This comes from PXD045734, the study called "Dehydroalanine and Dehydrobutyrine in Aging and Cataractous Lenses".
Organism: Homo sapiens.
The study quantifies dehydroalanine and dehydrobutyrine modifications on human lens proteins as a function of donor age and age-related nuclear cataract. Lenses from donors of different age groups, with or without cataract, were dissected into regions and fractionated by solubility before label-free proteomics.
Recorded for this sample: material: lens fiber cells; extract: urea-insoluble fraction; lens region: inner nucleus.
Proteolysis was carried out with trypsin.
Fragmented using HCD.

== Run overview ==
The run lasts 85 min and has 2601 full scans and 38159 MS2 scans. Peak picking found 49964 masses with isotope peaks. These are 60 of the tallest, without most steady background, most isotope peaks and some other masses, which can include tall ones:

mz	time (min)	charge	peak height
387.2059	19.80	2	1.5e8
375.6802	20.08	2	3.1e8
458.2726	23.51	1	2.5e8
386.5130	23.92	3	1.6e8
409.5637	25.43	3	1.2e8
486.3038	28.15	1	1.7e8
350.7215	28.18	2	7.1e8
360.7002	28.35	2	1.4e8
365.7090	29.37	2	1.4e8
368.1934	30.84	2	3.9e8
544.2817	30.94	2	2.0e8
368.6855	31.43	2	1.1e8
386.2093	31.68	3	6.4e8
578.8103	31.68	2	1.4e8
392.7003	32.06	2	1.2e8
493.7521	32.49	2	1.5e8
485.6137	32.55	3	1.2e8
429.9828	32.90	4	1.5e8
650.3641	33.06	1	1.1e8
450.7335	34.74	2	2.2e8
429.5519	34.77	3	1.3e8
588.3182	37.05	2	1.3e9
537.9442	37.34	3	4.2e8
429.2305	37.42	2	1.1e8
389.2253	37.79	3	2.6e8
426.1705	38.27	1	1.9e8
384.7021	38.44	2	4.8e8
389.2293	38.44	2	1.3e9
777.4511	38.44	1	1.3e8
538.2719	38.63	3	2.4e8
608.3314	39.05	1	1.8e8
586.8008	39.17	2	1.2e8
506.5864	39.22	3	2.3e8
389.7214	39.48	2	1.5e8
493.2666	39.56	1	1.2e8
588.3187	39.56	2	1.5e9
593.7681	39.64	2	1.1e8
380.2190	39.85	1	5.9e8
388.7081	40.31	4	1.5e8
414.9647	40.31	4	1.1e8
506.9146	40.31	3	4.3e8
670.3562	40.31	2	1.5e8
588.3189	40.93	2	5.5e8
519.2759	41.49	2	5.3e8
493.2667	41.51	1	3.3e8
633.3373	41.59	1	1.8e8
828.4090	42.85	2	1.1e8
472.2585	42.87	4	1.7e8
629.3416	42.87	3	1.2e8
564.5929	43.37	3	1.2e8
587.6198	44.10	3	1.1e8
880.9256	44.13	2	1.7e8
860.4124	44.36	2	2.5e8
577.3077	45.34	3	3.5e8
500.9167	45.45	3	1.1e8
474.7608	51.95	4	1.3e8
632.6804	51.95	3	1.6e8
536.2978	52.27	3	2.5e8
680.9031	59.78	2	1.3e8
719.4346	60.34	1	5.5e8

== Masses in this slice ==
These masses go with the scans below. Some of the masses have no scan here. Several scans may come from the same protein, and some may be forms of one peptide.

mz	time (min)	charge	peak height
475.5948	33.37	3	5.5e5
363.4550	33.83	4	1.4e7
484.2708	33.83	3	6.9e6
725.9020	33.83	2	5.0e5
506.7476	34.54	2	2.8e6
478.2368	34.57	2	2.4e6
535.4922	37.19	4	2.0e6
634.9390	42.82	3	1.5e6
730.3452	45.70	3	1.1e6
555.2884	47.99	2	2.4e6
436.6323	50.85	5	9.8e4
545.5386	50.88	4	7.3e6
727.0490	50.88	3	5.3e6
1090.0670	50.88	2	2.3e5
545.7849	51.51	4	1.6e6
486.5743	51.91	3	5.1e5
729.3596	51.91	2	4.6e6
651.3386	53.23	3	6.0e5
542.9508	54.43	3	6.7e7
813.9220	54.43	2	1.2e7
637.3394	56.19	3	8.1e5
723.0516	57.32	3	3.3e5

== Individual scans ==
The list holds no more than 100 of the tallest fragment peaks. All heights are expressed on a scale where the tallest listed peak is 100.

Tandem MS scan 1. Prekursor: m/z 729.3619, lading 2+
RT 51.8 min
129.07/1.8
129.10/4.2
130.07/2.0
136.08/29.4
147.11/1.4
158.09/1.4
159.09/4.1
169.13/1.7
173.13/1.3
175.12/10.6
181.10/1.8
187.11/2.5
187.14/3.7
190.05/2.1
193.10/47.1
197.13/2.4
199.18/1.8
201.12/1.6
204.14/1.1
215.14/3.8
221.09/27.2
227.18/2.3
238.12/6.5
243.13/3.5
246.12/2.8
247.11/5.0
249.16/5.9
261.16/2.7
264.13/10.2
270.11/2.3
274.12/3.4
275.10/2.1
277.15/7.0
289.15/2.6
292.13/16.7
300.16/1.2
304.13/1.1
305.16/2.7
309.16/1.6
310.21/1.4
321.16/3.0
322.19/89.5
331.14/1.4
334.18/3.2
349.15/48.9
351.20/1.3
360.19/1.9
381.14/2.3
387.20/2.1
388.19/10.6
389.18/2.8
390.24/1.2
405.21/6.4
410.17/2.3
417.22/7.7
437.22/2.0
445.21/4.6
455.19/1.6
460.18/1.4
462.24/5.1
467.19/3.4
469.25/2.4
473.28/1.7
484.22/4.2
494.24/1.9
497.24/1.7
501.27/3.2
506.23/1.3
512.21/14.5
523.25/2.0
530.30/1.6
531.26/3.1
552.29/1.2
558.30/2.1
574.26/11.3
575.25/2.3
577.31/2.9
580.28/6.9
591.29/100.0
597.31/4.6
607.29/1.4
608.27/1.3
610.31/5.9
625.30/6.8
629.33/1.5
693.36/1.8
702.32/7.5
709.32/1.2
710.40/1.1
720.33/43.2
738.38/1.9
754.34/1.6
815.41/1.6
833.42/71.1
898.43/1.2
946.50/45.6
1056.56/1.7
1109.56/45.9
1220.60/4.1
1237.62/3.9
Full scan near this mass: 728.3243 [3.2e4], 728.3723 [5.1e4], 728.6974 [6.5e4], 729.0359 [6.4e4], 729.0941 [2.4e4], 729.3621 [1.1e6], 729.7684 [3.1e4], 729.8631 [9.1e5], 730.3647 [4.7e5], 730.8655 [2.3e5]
Peak annotations:
y1+: 175.12
y2+: 322.19
y3+: 437.22
y4+: 494.24
y5+: 591.29
y6+: 720.33
y7+: 833.42
y7++: 417.22
y8+: 946.50
y9+: 1109.56
y10+: 1237.62
b2+: 221.09
b3+: 349.15
b4+: 512.21
b5+: 625.30
b6+: 738.38
y1-NH3+: 158.09
y2-NH3+: 305.16
y5-NH3+: 574.26
y6-H2O+: 702.32
y7-H2O+: 815.41
y10-NH3+: 1220.60
y10-H2O++: 610.31
b3-H2O+: 331.14
b5-H2O+: 607.29
b5-NH3+: 608.27
a2+: 193.10
a3+: 321.16
a4+: 484.22
a5+: 597.31
internal LL-CO: 199.18
internal LE-CO: 215.14
internal LL: 227.18
internal LE: 243.13
internal YL-CO: 249.16
internal YQ-CO: 264.13
internal PGD: 270.11
internal YL: 277.15
internal YQ: 292.13
internal YLL: 390.24
internal QYL: 405.21
internal YQY: 455.19
Y immonium: 136.08
Leading candidate: GYQYLLEPGDFR
Match probability: 99%

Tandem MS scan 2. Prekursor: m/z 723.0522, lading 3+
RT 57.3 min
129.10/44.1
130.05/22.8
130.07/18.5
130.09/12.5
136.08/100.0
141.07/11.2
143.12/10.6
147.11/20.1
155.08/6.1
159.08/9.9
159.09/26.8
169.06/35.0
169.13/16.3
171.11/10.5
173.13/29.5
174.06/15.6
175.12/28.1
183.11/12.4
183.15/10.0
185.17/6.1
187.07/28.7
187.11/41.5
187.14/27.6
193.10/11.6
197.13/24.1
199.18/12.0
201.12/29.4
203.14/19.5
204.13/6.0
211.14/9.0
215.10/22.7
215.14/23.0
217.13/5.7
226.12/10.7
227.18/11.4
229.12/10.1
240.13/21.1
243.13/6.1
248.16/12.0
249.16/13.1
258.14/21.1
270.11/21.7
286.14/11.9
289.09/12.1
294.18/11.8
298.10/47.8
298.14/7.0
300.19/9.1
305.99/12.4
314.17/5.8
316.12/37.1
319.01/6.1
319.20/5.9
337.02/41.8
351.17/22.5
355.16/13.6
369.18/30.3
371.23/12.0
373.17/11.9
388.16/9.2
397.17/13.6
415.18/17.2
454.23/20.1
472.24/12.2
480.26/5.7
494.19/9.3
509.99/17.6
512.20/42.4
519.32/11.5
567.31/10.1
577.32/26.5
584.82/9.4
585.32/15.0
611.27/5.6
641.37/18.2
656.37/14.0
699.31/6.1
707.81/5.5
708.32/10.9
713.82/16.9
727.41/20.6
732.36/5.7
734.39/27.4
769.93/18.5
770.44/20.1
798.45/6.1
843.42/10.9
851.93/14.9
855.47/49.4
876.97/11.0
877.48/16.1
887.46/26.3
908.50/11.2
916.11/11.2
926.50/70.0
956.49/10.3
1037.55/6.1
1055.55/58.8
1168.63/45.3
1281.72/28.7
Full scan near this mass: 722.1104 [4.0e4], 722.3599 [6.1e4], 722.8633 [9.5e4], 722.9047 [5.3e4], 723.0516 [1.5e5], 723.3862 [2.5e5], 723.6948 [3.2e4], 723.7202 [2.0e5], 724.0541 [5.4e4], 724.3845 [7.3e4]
Peak annotations:
y1+: 147.11
y2+: 248.16
y3+: 319.20
y5+: 519.32
y6+: 656.37
y7+: 727.41
y8+: 798.45
y9+: 855.47
y10+: 926.50
y11+: 1055.55
y12+: 1168.63
y12++: 584.82
y13+: 1281.72
y13++: 641.37
y16++: 769.93
y18++: 876.97
b2+: 187.07
b3+: 316.12
b4+: 415.18
y1-H2O+: 129.10
y1-NH3+: 130.09
y10-H2O+: 908.50
y11-H2O+: 1037.55
b2-H2O+: 169.06
b3-H2O+: 298.10
b4-H2O+: 397.17
b5-H2O+: 512.20
b6-H2O+: 611.27
a2+: 159.08
internal VAS-H2O: 240.13
internal VAS: 258.14
internal GQ[+0.9840]V: 286.14
internal SVL: 300.19
internal ASVL: 371.23
internal DVAS: 373.17
y16++ isotope: 770.44
y18++ isotope: 877.48
Leading candidate: EGQ[+0.9840]VDVASVLLEAGAAHSLATK
Match probability: 99%

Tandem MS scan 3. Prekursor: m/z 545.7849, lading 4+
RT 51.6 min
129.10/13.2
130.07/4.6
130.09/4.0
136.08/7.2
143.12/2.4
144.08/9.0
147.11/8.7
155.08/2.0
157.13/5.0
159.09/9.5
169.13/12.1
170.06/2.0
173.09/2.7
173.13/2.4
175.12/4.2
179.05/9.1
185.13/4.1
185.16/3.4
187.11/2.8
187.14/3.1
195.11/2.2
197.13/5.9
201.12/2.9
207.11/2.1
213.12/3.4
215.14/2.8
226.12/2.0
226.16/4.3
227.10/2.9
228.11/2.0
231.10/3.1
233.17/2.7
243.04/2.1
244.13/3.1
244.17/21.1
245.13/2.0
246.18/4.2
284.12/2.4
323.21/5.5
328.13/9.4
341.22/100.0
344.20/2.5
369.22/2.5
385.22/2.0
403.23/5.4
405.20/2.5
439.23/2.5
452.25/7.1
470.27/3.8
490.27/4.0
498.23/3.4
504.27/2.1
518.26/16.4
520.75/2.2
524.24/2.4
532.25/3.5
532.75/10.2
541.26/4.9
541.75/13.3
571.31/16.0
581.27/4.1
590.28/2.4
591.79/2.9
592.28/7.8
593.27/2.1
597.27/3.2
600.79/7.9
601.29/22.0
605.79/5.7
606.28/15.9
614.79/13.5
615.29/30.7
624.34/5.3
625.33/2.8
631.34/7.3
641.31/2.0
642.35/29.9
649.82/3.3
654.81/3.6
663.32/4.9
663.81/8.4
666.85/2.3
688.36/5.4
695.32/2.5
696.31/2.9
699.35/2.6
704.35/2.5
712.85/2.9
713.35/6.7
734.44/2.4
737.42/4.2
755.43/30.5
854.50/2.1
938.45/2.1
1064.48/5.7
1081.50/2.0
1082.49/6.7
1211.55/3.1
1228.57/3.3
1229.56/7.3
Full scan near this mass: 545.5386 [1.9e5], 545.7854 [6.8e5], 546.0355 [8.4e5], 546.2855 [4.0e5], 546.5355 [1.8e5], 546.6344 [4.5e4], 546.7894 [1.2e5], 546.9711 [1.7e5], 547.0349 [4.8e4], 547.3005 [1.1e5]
Peak annotations:
y1+: 147.11
y2+: 244.17
y3+: 341.22
y4+: 470.27
y5+: 571.31
y6+: 642.35
y7+: 755.43
y8+: 854.50
b2+: 244.13
b5+: 696.31
b6++: 405.20
b7+: 938.45
b8++: 498.23
b9+: 1082.49
b9++: 541.75
b10+: 1229.56
b10++: 615.29
b11++: 663.81
b12++: 713.35
y1-H2O+: 129.10
y1-NH3+: 130.09
y2-H2O+: 226.16
y3-H2O+: 323.21
y4-H2O+: 452.25
y6-H2O+: 624.34
y6-NH3+: 625.33
y7-H2O+: 737.42
y7-H2O++: 369.22
b2-H2O+: 226.12
b2-NH3+: 227.10
b9-H2O+: 1064.48
b9-H2O++: 532.75
b10-H2O+: 1211.55
b10-H2O++: 606.28
b11-H2O++: 654.81
b12-H2O++: 704.35
internal AT-H2O: 155.08
internal LA-CO: 157.13
internal PV-CO: 169.13
internal AT: 173.09
internal LA: 185.13
internal PP: 195.11
internal PV: 197.13
internal TE: 231.10
internal FP: 245.13
internal FPV: 344.20
W immonium: 159.09
Leading candidate: DKQ[+0.9840]WHLEGSFPVLATEPPK
Match probability: 90%

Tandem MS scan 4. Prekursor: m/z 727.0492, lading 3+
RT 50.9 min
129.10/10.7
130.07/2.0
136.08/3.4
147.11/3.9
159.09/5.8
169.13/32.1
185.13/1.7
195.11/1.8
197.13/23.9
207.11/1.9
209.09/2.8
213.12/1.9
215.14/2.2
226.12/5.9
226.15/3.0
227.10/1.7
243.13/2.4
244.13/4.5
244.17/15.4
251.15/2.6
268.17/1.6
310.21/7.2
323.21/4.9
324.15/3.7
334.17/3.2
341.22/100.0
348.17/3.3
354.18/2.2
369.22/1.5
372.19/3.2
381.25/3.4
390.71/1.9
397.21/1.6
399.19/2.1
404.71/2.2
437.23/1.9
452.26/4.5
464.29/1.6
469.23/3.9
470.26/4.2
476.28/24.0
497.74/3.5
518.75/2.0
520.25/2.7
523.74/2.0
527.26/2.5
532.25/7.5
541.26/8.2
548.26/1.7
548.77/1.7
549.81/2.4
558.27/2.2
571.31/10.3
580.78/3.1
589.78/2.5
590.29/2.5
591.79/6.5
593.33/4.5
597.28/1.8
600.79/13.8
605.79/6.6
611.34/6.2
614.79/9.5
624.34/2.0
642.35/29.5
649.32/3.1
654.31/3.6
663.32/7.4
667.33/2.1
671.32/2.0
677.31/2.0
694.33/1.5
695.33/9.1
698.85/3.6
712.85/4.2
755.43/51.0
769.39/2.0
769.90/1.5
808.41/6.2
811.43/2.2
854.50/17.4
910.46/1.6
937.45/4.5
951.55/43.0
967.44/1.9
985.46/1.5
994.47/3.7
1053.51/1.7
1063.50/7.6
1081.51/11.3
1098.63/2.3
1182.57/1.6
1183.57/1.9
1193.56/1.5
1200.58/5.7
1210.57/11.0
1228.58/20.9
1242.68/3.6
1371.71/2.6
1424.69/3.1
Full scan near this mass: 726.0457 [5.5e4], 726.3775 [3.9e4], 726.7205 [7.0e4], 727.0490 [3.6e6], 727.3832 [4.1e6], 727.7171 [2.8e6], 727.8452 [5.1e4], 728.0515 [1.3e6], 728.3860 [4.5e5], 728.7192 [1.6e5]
Compared with scan 3, the neutral mass is about 0.98 Da lighter. Recurring here: scan 3's y1+, y2+, y3+, y4+, y5+, y6+, y7+ and y8+. Moved by the same mass, divided by the ion's charge: scan 3's b5+ to 695.33, b6++ to 404.71, b7+ to 937.45, b8++ to 497.74, b9+ to 1081.51.
Peak annotations:
y1+: 147.11
y2+: 244.17
y3+: 341.22
y4+: 470.26
y5+: 571.31
y6+: 642.35
y7+: 755.43
y8+: 854.50
y9+: 951.55
y9++: 476.28
y10+: 1098.63
y10++: 549.81
y11++: 593.33
y12+: 1242.68
y13+: 1371.71
y15++: 811.43
b2+: 244.13
b3+: 372.19
b4+: 558.27
b5+: 695.33
b5++: 348.17
b6+: 808.41
b6++: 404.71
b7+: 937.45
b7++: 469.23
b8+: 994.47
b8++: 497.74
b9+: 1081.51
b9++: 541.26
b10+: 1228.58
b10++: 614.79
b11++: 663.32
b12+: 1424.69
b12++: 712.85
y1-H2O+: 129.10
y2-H2O+: 226.15
y3-H2O+: 323.21
y4-H2O+: 452.26
y6-H2O+: 624.34
y7-H2O++: 369.22
b2-H2O+: 226.12
b2-NH3+: 227.10
b3-H2O+: 354.18
b9-H2O+: 1063.50
b9-H2O++: 532.25
b10-H2O+: 1210.57
b10-H2O++: 605.79
b11-H2O++: 654.31
a5+: 667.33
a9+: 1053.51
a10+: 1200.58
internal PV-CO: 169.13
internal LA: 185.13
internal PP: 195.11
internal PV: 197.13
internal LE-CO: 215.14
internal LE: 243.13
internal HL: 251.15
internal PVL: 310.21
internal WH: 324.15
internal PVLA: 381.25
internal ATEP: 399.19
internal WHL: 437.23
internal PVLATE: 611.34
W immonium: 159.09
Leading candidate: DKQWHLEGSFPVLATEPPK
Match probability: 99%

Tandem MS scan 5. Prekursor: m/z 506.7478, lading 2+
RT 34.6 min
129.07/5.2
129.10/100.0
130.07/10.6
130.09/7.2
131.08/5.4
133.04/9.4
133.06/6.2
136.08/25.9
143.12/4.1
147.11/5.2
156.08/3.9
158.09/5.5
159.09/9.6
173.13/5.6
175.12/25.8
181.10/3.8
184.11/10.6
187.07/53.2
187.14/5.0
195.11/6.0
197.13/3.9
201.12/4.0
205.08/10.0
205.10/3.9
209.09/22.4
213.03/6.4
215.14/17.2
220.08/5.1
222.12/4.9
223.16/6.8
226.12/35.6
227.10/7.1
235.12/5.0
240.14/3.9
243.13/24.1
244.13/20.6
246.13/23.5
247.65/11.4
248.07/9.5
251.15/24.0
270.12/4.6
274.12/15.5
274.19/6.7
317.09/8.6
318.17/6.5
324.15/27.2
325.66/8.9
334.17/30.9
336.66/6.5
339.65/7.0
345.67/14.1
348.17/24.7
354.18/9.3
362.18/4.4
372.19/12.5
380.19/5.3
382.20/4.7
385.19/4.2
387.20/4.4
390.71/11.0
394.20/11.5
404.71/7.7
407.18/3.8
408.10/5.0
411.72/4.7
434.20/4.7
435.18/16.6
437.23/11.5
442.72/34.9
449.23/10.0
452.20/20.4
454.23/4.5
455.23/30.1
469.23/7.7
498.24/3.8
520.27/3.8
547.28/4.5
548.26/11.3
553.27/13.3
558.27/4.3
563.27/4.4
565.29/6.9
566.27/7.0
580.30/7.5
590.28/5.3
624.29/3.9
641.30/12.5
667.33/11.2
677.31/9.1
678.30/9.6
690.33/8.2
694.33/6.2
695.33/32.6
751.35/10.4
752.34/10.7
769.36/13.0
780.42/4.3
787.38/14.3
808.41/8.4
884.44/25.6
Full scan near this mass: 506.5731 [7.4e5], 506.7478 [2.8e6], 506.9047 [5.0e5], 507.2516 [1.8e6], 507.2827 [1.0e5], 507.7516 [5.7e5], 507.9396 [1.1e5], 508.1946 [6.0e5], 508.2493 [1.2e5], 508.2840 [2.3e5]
Relative to scan 4, this peptide measures about 1166.64 Da lighter. Recurring here: that scan's b2+, b3+, b4+, b5+, b5++, b6+, b6++ and b7++.
Peak annotations:
y2+: 205.08
y3+: 318.17
y4+: 455.23
y5+: 641.30
y6+: 769.36
y6++: 385.19
y7++: 449.23
b2+: 244.13
b3+: 372.19
b4+: 558.27
b5+: 695.33
b5++: 348.17
b6+: 808.41
b6++: 404.71
b7++: 469.23
y2-H2O+: 187.07
y6-H2O+: 751.35
y6-NH3+: 752.34
b2-H2O+: 226.12
b2-NH3+: 227.10
b3-H2O+: 354.18
b5-H2O+: 677.31
b5-NH3+: 678.30
b5-NH3++: 339.65
a5+: 667.33
a6+: 780.42
precursor-NH3++: 498.24
internal HLE-H2O: 362.18
internal HLE: 380.19
internal WHL: 437.23
internal QWH: 452.20
internal QWHL: 565.29
internal WHLE: 566.27
internal KQWH: 580.30
W immonium: 159.09
Leading candidate: DKQWHLEG
Match probability: 99%

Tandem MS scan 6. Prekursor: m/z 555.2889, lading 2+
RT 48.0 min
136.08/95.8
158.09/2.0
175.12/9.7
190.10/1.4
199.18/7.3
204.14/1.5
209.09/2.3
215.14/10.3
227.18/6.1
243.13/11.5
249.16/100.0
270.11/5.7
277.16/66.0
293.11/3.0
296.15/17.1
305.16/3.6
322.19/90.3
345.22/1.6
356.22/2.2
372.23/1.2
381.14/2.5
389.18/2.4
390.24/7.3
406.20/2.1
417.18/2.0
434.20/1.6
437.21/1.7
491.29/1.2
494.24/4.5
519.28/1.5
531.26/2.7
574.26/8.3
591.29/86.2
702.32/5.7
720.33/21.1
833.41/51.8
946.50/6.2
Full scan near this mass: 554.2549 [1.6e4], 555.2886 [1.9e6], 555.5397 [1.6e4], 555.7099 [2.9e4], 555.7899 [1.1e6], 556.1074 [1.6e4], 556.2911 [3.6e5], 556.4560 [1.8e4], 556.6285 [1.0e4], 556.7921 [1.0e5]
Compared with scan 1, this peptide measures about 348.15 Da lighter. The peaks in common include scan 1's y1+, y2+, y3+, y4+, y5+, y6+, y7+ and y8+. Shifted by that mass: that scan's b5+ to 277.16 (b2+ here), b6+ to 390.24 (b3+ here).
Peak annotations:
y1+: 175.12
y2+: 322.19
y3+: 437.21
y4+: 494.24
y5+: 591.29
y5++: 296.15
y6+: 720.33
y7+: 833.41
y8+: 946.50
b2+: 277.16
b3+: 390.24
b4+: 519.28
y1-NH3+: 158.09
y2-NH3+: 305.16
y5-NH3+: 574.26
y6-H2O+: 702.32
b3-H2O+: 372.23
a2+: 249.16
a4+: 491.29
internal LL-CO: 199.18
internal LE-CO: 215.14
internal LL: 227.18
internal LE: 243.13
internal PGD: 270.11
internal LLE: 356.22
internal PGDF: 417.18
Y immonium: 136.08
Leading candidate: YLLEPGDFR
Match probability: 99%

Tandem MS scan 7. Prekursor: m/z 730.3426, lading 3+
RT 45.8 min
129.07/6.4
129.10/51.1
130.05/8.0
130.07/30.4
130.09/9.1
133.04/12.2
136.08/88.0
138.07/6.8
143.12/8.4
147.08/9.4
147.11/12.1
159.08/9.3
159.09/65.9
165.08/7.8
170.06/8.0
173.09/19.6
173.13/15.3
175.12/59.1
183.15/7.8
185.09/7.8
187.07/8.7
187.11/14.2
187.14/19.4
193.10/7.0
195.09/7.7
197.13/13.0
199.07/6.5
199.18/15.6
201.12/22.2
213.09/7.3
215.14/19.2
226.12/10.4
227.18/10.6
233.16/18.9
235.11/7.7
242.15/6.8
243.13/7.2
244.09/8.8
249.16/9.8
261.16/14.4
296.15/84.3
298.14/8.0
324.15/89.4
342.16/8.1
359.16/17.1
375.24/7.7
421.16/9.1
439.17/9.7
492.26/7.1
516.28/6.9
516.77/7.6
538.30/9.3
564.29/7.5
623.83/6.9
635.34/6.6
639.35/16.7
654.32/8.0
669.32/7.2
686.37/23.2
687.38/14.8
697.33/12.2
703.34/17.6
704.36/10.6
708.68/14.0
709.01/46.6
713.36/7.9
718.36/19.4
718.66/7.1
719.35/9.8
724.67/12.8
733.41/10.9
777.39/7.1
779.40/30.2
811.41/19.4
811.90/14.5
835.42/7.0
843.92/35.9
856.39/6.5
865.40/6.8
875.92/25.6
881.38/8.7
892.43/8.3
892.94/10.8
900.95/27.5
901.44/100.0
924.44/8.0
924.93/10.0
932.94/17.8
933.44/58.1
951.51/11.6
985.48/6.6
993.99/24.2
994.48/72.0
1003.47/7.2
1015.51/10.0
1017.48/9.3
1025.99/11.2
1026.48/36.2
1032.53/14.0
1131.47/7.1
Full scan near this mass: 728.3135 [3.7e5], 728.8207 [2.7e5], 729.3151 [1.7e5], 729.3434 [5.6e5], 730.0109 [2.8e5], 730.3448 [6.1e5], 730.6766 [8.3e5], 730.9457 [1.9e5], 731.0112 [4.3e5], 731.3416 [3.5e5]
Peak annotations:
y1+: 175.12
y8+: 1032.53
y8++: 516.77
y12++: 718.36
y13++: 811.41
y14++: 875.92
y15++: 933.44
y16++: 1026.48
b2+: 324.15
b3+: 439.17
y8-NH3+: 1015.51
y13-CH4SO++: 779.40
y14-CH4SO++: 843.92
y15-CH4SO++: 901.44
y15-H2O++: 924.44
y15-NH3++: 924.93
y16-CH4SO++: 994.48
y16-H2O++: 1017.48
b3-H2O+: 421.16
a2+: 296.15
precursor-CH4SO+++: 709.01
precursor-NH3+++: 724.67
W immonium: 159.09
Leading candidate: HWN[+0.9840]EWGAFQPQM[+15.9949]Q[+0.9840]SLRR
Match probability: 50%
Alternatives: HWN[+0.9840]EWGAFQPQ[+0.9840]M[+15.9949]QSLRR 45%

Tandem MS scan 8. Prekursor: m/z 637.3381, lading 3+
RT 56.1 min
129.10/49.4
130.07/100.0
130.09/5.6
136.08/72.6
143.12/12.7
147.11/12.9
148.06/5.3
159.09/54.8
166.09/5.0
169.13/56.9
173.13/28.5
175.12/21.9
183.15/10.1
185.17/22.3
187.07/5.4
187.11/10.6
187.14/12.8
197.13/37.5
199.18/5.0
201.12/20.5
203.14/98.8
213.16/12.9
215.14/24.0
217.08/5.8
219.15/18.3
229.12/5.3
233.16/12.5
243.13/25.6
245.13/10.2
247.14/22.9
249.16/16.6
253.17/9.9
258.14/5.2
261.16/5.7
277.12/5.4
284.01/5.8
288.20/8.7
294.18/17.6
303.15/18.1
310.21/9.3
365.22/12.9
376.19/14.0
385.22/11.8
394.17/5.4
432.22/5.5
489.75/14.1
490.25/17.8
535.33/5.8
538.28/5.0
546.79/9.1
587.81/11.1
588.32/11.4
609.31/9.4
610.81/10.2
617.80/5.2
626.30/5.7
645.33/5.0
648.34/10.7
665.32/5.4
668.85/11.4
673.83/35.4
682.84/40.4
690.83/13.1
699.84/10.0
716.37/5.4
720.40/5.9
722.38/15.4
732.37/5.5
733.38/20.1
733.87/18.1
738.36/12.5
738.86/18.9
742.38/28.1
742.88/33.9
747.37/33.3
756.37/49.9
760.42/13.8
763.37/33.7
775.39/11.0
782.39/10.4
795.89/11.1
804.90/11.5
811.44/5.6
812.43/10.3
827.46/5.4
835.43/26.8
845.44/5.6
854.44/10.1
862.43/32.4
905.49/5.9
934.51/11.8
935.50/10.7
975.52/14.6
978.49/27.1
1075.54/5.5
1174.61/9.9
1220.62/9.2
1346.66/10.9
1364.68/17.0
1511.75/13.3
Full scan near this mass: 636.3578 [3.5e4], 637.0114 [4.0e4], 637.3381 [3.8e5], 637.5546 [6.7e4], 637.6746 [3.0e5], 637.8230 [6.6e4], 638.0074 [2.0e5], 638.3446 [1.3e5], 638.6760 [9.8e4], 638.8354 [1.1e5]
Peak annotations:
y1+: 147.11
y2+: 294.18
y3+: 365.22
y5+: 535.33
y7+: 720.40
y8+: 835.43
y9+: 934.51
b2+: 258.14
b6+: 648.34
b7+: 763.37
b8+: 862.43
b9+: 975.52
b14++: 716.37
y1-H2O+: 129.10
y1-NH3+: 130.09
Y immonium: 136.08
Leading candidate: KEYGGLDVLVN[+0.9840]NAGIAFK selected as M+1
Match probability: 85%

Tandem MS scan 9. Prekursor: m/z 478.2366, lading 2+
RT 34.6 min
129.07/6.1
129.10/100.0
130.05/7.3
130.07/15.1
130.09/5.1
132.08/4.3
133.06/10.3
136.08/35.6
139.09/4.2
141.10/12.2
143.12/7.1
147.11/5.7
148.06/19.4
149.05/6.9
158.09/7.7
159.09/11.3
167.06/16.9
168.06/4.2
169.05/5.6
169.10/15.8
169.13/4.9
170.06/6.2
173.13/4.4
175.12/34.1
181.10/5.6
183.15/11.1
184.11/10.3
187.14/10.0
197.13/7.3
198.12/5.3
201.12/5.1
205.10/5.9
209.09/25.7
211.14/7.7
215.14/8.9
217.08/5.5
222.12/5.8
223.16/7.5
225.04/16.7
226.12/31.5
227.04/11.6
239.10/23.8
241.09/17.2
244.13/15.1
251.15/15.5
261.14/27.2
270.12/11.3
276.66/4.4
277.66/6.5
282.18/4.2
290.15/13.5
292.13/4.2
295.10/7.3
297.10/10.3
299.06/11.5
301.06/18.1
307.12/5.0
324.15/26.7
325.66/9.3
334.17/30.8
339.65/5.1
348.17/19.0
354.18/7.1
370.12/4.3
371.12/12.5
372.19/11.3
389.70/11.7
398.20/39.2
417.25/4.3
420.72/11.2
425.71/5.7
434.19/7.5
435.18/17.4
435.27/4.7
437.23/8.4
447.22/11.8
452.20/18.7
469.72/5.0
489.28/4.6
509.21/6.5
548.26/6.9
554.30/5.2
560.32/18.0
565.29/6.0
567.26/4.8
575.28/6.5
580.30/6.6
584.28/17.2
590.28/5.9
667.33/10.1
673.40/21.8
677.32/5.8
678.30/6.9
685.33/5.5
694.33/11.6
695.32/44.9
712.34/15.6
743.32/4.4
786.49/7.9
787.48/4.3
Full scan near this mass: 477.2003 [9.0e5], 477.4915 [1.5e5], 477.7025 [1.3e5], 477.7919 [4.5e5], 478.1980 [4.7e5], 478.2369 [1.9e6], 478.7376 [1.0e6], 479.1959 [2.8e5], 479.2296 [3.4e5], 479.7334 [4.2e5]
Relative to scan 5, this peptide measures about 57.02 Da lighter. The two peak together, so the shorter may have broken off the longer in the ion source. Recurring here: that scan's b2+, b3+, b5+ and b5++. Moved by the same mass: that scan's y2+ to 148.06 (y1+ here), y3+ to 261.14 (y2+ here), y4+ to 398.20 (y3+ here), y5+ to 584.28 (y4+ here), y6+ to 712.34 (y5+ here).
Peak annotations:
y1+: 148.06
y2+: 261.14
y3+: 398.20
y4+: 584.28
y5+: 712.34
y6++: 420.72
b2+: 244.13
b3+: 372.19
b5+: 695.32
b5++: 348.17
y1-H2O+: 130.05
y5-H2O+: 694.33
b2-H2O+: 226.12
b3-H2O+: 354.18
b5-H2O+: 677.32
b5-NH3+: 678.30
b5-NH3++: 339.65
a5+: 667.33
precursor-NH3++: 469.72
internal WHL: 437.23
internal QWH: 452.20
internal QWHL: 565.29
internal KQWH: 580.30
W immonium: 159.09
Leading candidate: DKQWHLE
Match probability: 99%

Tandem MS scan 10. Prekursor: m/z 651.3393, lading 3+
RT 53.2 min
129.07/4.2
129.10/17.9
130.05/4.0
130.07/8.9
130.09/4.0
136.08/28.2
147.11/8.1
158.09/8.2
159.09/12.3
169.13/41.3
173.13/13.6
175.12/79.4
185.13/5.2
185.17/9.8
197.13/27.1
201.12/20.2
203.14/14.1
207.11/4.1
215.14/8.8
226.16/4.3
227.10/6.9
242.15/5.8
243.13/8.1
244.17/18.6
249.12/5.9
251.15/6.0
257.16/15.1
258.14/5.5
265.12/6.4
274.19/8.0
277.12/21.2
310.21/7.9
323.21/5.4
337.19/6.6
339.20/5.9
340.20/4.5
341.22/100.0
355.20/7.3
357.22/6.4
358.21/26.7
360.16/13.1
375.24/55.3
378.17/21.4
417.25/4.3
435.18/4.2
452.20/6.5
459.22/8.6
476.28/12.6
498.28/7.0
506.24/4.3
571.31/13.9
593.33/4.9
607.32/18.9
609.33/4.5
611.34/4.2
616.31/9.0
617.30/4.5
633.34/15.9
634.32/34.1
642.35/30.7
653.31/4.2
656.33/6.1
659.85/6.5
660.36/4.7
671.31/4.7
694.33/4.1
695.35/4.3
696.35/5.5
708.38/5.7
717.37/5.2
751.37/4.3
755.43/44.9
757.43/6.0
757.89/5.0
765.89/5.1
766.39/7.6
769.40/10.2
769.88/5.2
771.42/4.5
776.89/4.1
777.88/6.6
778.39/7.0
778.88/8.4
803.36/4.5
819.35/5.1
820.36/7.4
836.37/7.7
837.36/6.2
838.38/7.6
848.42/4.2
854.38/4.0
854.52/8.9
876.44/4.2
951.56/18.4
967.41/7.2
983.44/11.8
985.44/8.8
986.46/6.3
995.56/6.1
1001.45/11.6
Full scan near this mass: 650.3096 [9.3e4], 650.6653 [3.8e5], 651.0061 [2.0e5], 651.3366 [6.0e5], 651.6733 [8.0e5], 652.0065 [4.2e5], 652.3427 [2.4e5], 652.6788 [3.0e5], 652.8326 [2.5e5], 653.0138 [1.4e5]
Peak annotations: nothing assigned
Leading candidate: unknown

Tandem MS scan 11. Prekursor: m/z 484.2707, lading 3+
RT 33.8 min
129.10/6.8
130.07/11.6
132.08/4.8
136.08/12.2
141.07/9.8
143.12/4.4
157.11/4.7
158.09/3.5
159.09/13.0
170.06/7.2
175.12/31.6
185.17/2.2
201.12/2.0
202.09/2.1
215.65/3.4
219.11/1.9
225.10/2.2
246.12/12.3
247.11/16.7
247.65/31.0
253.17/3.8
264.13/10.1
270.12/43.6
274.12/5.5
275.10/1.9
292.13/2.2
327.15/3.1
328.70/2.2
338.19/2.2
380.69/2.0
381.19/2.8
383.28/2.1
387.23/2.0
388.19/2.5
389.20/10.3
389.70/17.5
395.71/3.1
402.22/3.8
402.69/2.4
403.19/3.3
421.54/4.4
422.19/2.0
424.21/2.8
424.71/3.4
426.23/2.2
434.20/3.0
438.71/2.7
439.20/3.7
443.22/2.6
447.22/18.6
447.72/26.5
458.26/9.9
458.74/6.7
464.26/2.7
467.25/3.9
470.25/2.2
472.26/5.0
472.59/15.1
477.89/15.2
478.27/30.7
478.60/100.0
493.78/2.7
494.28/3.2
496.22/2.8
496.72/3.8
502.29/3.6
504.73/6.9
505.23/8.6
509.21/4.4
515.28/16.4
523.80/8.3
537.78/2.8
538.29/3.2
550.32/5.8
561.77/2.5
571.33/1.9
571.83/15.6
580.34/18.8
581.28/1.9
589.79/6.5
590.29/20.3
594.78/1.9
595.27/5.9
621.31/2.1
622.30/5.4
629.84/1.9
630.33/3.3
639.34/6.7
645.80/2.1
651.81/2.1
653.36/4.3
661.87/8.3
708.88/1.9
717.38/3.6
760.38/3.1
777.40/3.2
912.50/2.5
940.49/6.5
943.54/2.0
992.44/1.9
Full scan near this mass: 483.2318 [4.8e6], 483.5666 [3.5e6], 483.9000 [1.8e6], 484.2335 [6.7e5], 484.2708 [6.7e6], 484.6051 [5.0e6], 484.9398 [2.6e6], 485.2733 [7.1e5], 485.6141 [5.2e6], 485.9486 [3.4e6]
Peak annotations:
y1+: 175.12
y3+: 494.28
y3++: 247.65
y6+: 777.40
y6++: 389.20
y7++: 467.25
y8++: 523.80
y9++: 580.34
y9+++: 387.23
y10++: 661.87
b2+: 292.13
y1-H2O+: 157.11
y1-NH3+: 158.09
y6-NH3+: 760.38
y6-NH3++: 380.69
y7-NH3++: 458.74
y8-NH3++: 515.28
y9-H2O++: 571.33
y9-NH3++: 571.83
y10-NH3++: 653.36
b2-H2O+: 274.12
b2-NH3+: 275.10
b3-NH3+: 388.19
b5-H2O++: 328.70
b8-NH3+: 940.49
b10-H2O++: 629.84
b10-NH3++: 630.33
a2+: 264.13
precursor-NH3+++: 478.60
internal LLR: 383.28
Y immonium: 136.08
Leading candidate: QYLLRPGEYRR
Match probability: 99%

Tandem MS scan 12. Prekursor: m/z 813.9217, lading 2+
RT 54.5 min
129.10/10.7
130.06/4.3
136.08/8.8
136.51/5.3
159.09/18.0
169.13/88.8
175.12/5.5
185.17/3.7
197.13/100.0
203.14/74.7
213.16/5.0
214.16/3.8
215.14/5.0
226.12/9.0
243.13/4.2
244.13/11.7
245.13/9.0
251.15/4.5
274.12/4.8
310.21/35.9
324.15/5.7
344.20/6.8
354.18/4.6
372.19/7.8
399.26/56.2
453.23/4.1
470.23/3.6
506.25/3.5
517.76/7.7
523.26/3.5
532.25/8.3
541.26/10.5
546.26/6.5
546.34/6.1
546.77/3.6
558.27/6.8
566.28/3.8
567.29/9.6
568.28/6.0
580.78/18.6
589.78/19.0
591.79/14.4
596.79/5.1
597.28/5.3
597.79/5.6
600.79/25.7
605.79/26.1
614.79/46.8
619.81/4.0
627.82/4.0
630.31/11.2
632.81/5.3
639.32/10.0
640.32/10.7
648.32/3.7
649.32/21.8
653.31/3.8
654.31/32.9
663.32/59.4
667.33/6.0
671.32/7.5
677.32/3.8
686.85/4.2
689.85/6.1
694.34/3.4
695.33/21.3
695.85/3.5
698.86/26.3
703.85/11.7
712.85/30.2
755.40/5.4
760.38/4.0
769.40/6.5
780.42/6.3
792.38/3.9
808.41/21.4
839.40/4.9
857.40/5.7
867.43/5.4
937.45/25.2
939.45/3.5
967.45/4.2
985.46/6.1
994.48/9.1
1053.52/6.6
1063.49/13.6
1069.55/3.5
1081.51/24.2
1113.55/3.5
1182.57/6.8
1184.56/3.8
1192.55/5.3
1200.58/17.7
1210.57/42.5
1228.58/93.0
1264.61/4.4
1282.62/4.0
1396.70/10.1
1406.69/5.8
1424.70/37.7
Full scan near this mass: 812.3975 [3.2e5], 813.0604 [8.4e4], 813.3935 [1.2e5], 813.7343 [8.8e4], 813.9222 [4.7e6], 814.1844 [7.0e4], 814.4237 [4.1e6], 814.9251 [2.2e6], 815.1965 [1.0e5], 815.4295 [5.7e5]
Compared with scan 4, this peptide measures about 552.30 Da lighter. The peaks in common include that scan's b8+, b9+, b9++, b10+, b10++, b11++, b12+ and b12++. Moved by the same mass: that scan's y7+ to 203.14 (y2+ here), y9+ to 399.26 (y4+ here).
Peak annotations:
y2+: 203.14
y4+: 399.26
b2+: 244.13
b3+: 372.19
b4+: 558.27
b5+: 695.33
b6+: 808.41
b7+: 937.45
b8+: 994.48
b9+: 1081.51
b9++: 541.26
b10+: 1228.58
b10++: 614.79
b11++: 663.32
b12+: 1424.70
b12++: 712.85
b13++: 769.40
b2-H2O+: 226.12
b3-H2O+: 354.18
b5-H2O+: 677.32
b9-H2O+: 1063.49
b9-H2O++: 532.25
b10-H2O+: 1210.57
b10-H2O++: 605.79
b11-H2O++: 654.31
b12-H2O+: 1406.69
b12-H2O++: 703.85
b13-H2O++: 760.38
a5+: 667.33
a6+: 780.42
a9+: 1053.52
a10+: 1200.58
a12+: 1396.70
internal PV-CO: 169.13
internal VL-CO: 185.17
internal PV: 197.13
internal VL: 213.16
internal LE-CO: 215.14
internal LE: 243.13
internal FP: 245.13
internal HL: 251.15
internal PVL: 310.21
internal WH: 324.15
internal FPV: 344.20
internal WHLE: 566.28
W immonium: 159.09
Leading candidate: DKQWHLEGSFPVLA
Match probability: 99%

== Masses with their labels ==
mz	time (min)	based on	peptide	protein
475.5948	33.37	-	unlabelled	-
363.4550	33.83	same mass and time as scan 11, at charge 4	QYLLRPGEYRR	CRYGB
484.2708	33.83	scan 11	QYLLRPGEYRR	CRYGB
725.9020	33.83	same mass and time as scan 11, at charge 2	QYLLRPGEYRR	CRYGB
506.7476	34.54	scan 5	DKQWHLEG	CRYBB1
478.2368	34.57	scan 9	DKQWHLE	CRYBB1
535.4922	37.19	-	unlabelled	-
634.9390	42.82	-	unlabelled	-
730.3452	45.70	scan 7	HWN[+0.9840]EWGAFQPQM[+15.9949]Q[+0.9840]SLRR (site uncertain)	CRYBB1
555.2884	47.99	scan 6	YLLEPGDFR	CRYBB1
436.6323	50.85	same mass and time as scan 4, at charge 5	DKQWHLEGSFPVLATEPPK	CRYBB1
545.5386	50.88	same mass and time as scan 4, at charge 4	DKQWHLEGSFPVLATEPPK	CRYBB1
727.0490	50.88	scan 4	DKQWHLEGSFPVLATEPPK	CRYBB1
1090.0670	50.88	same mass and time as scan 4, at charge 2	DKQWHLEGSFPVLATEPPK	CRYBB1
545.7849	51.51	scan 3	DKQ[+0.9840]WHLEGSFPVLATEPPK	CRYBB1
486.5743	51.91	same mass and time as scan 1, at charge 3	GYQYLLEPGDFR	CRYBB1
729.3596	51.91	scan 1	GYQYLLEPGDFR	CRYBB1
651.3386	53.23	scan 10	unlabelled	-
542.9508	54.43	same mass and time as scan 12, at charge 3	DKQWHLEGSFPVLA	CRYBB1
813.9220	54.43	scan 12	DKQWHLEGSFPVLA	CRYBB1
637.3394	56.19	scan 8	KEYGGLDVLVN[+0.9840]NAGIAFK selected as M+1	CBR1
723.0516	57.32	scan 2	EGQ[+0.9840]VDVASVLLEAGAAHSLATK	ANK2

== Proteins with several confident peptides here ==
- Scans 1, 3, 4, 5, 6, 7, 9 and 12: 7 peptides of Beta-crystallin B1 (CRYBB1, P53674). These scans cover residues 203-231 and 234-252 of its 252 residues.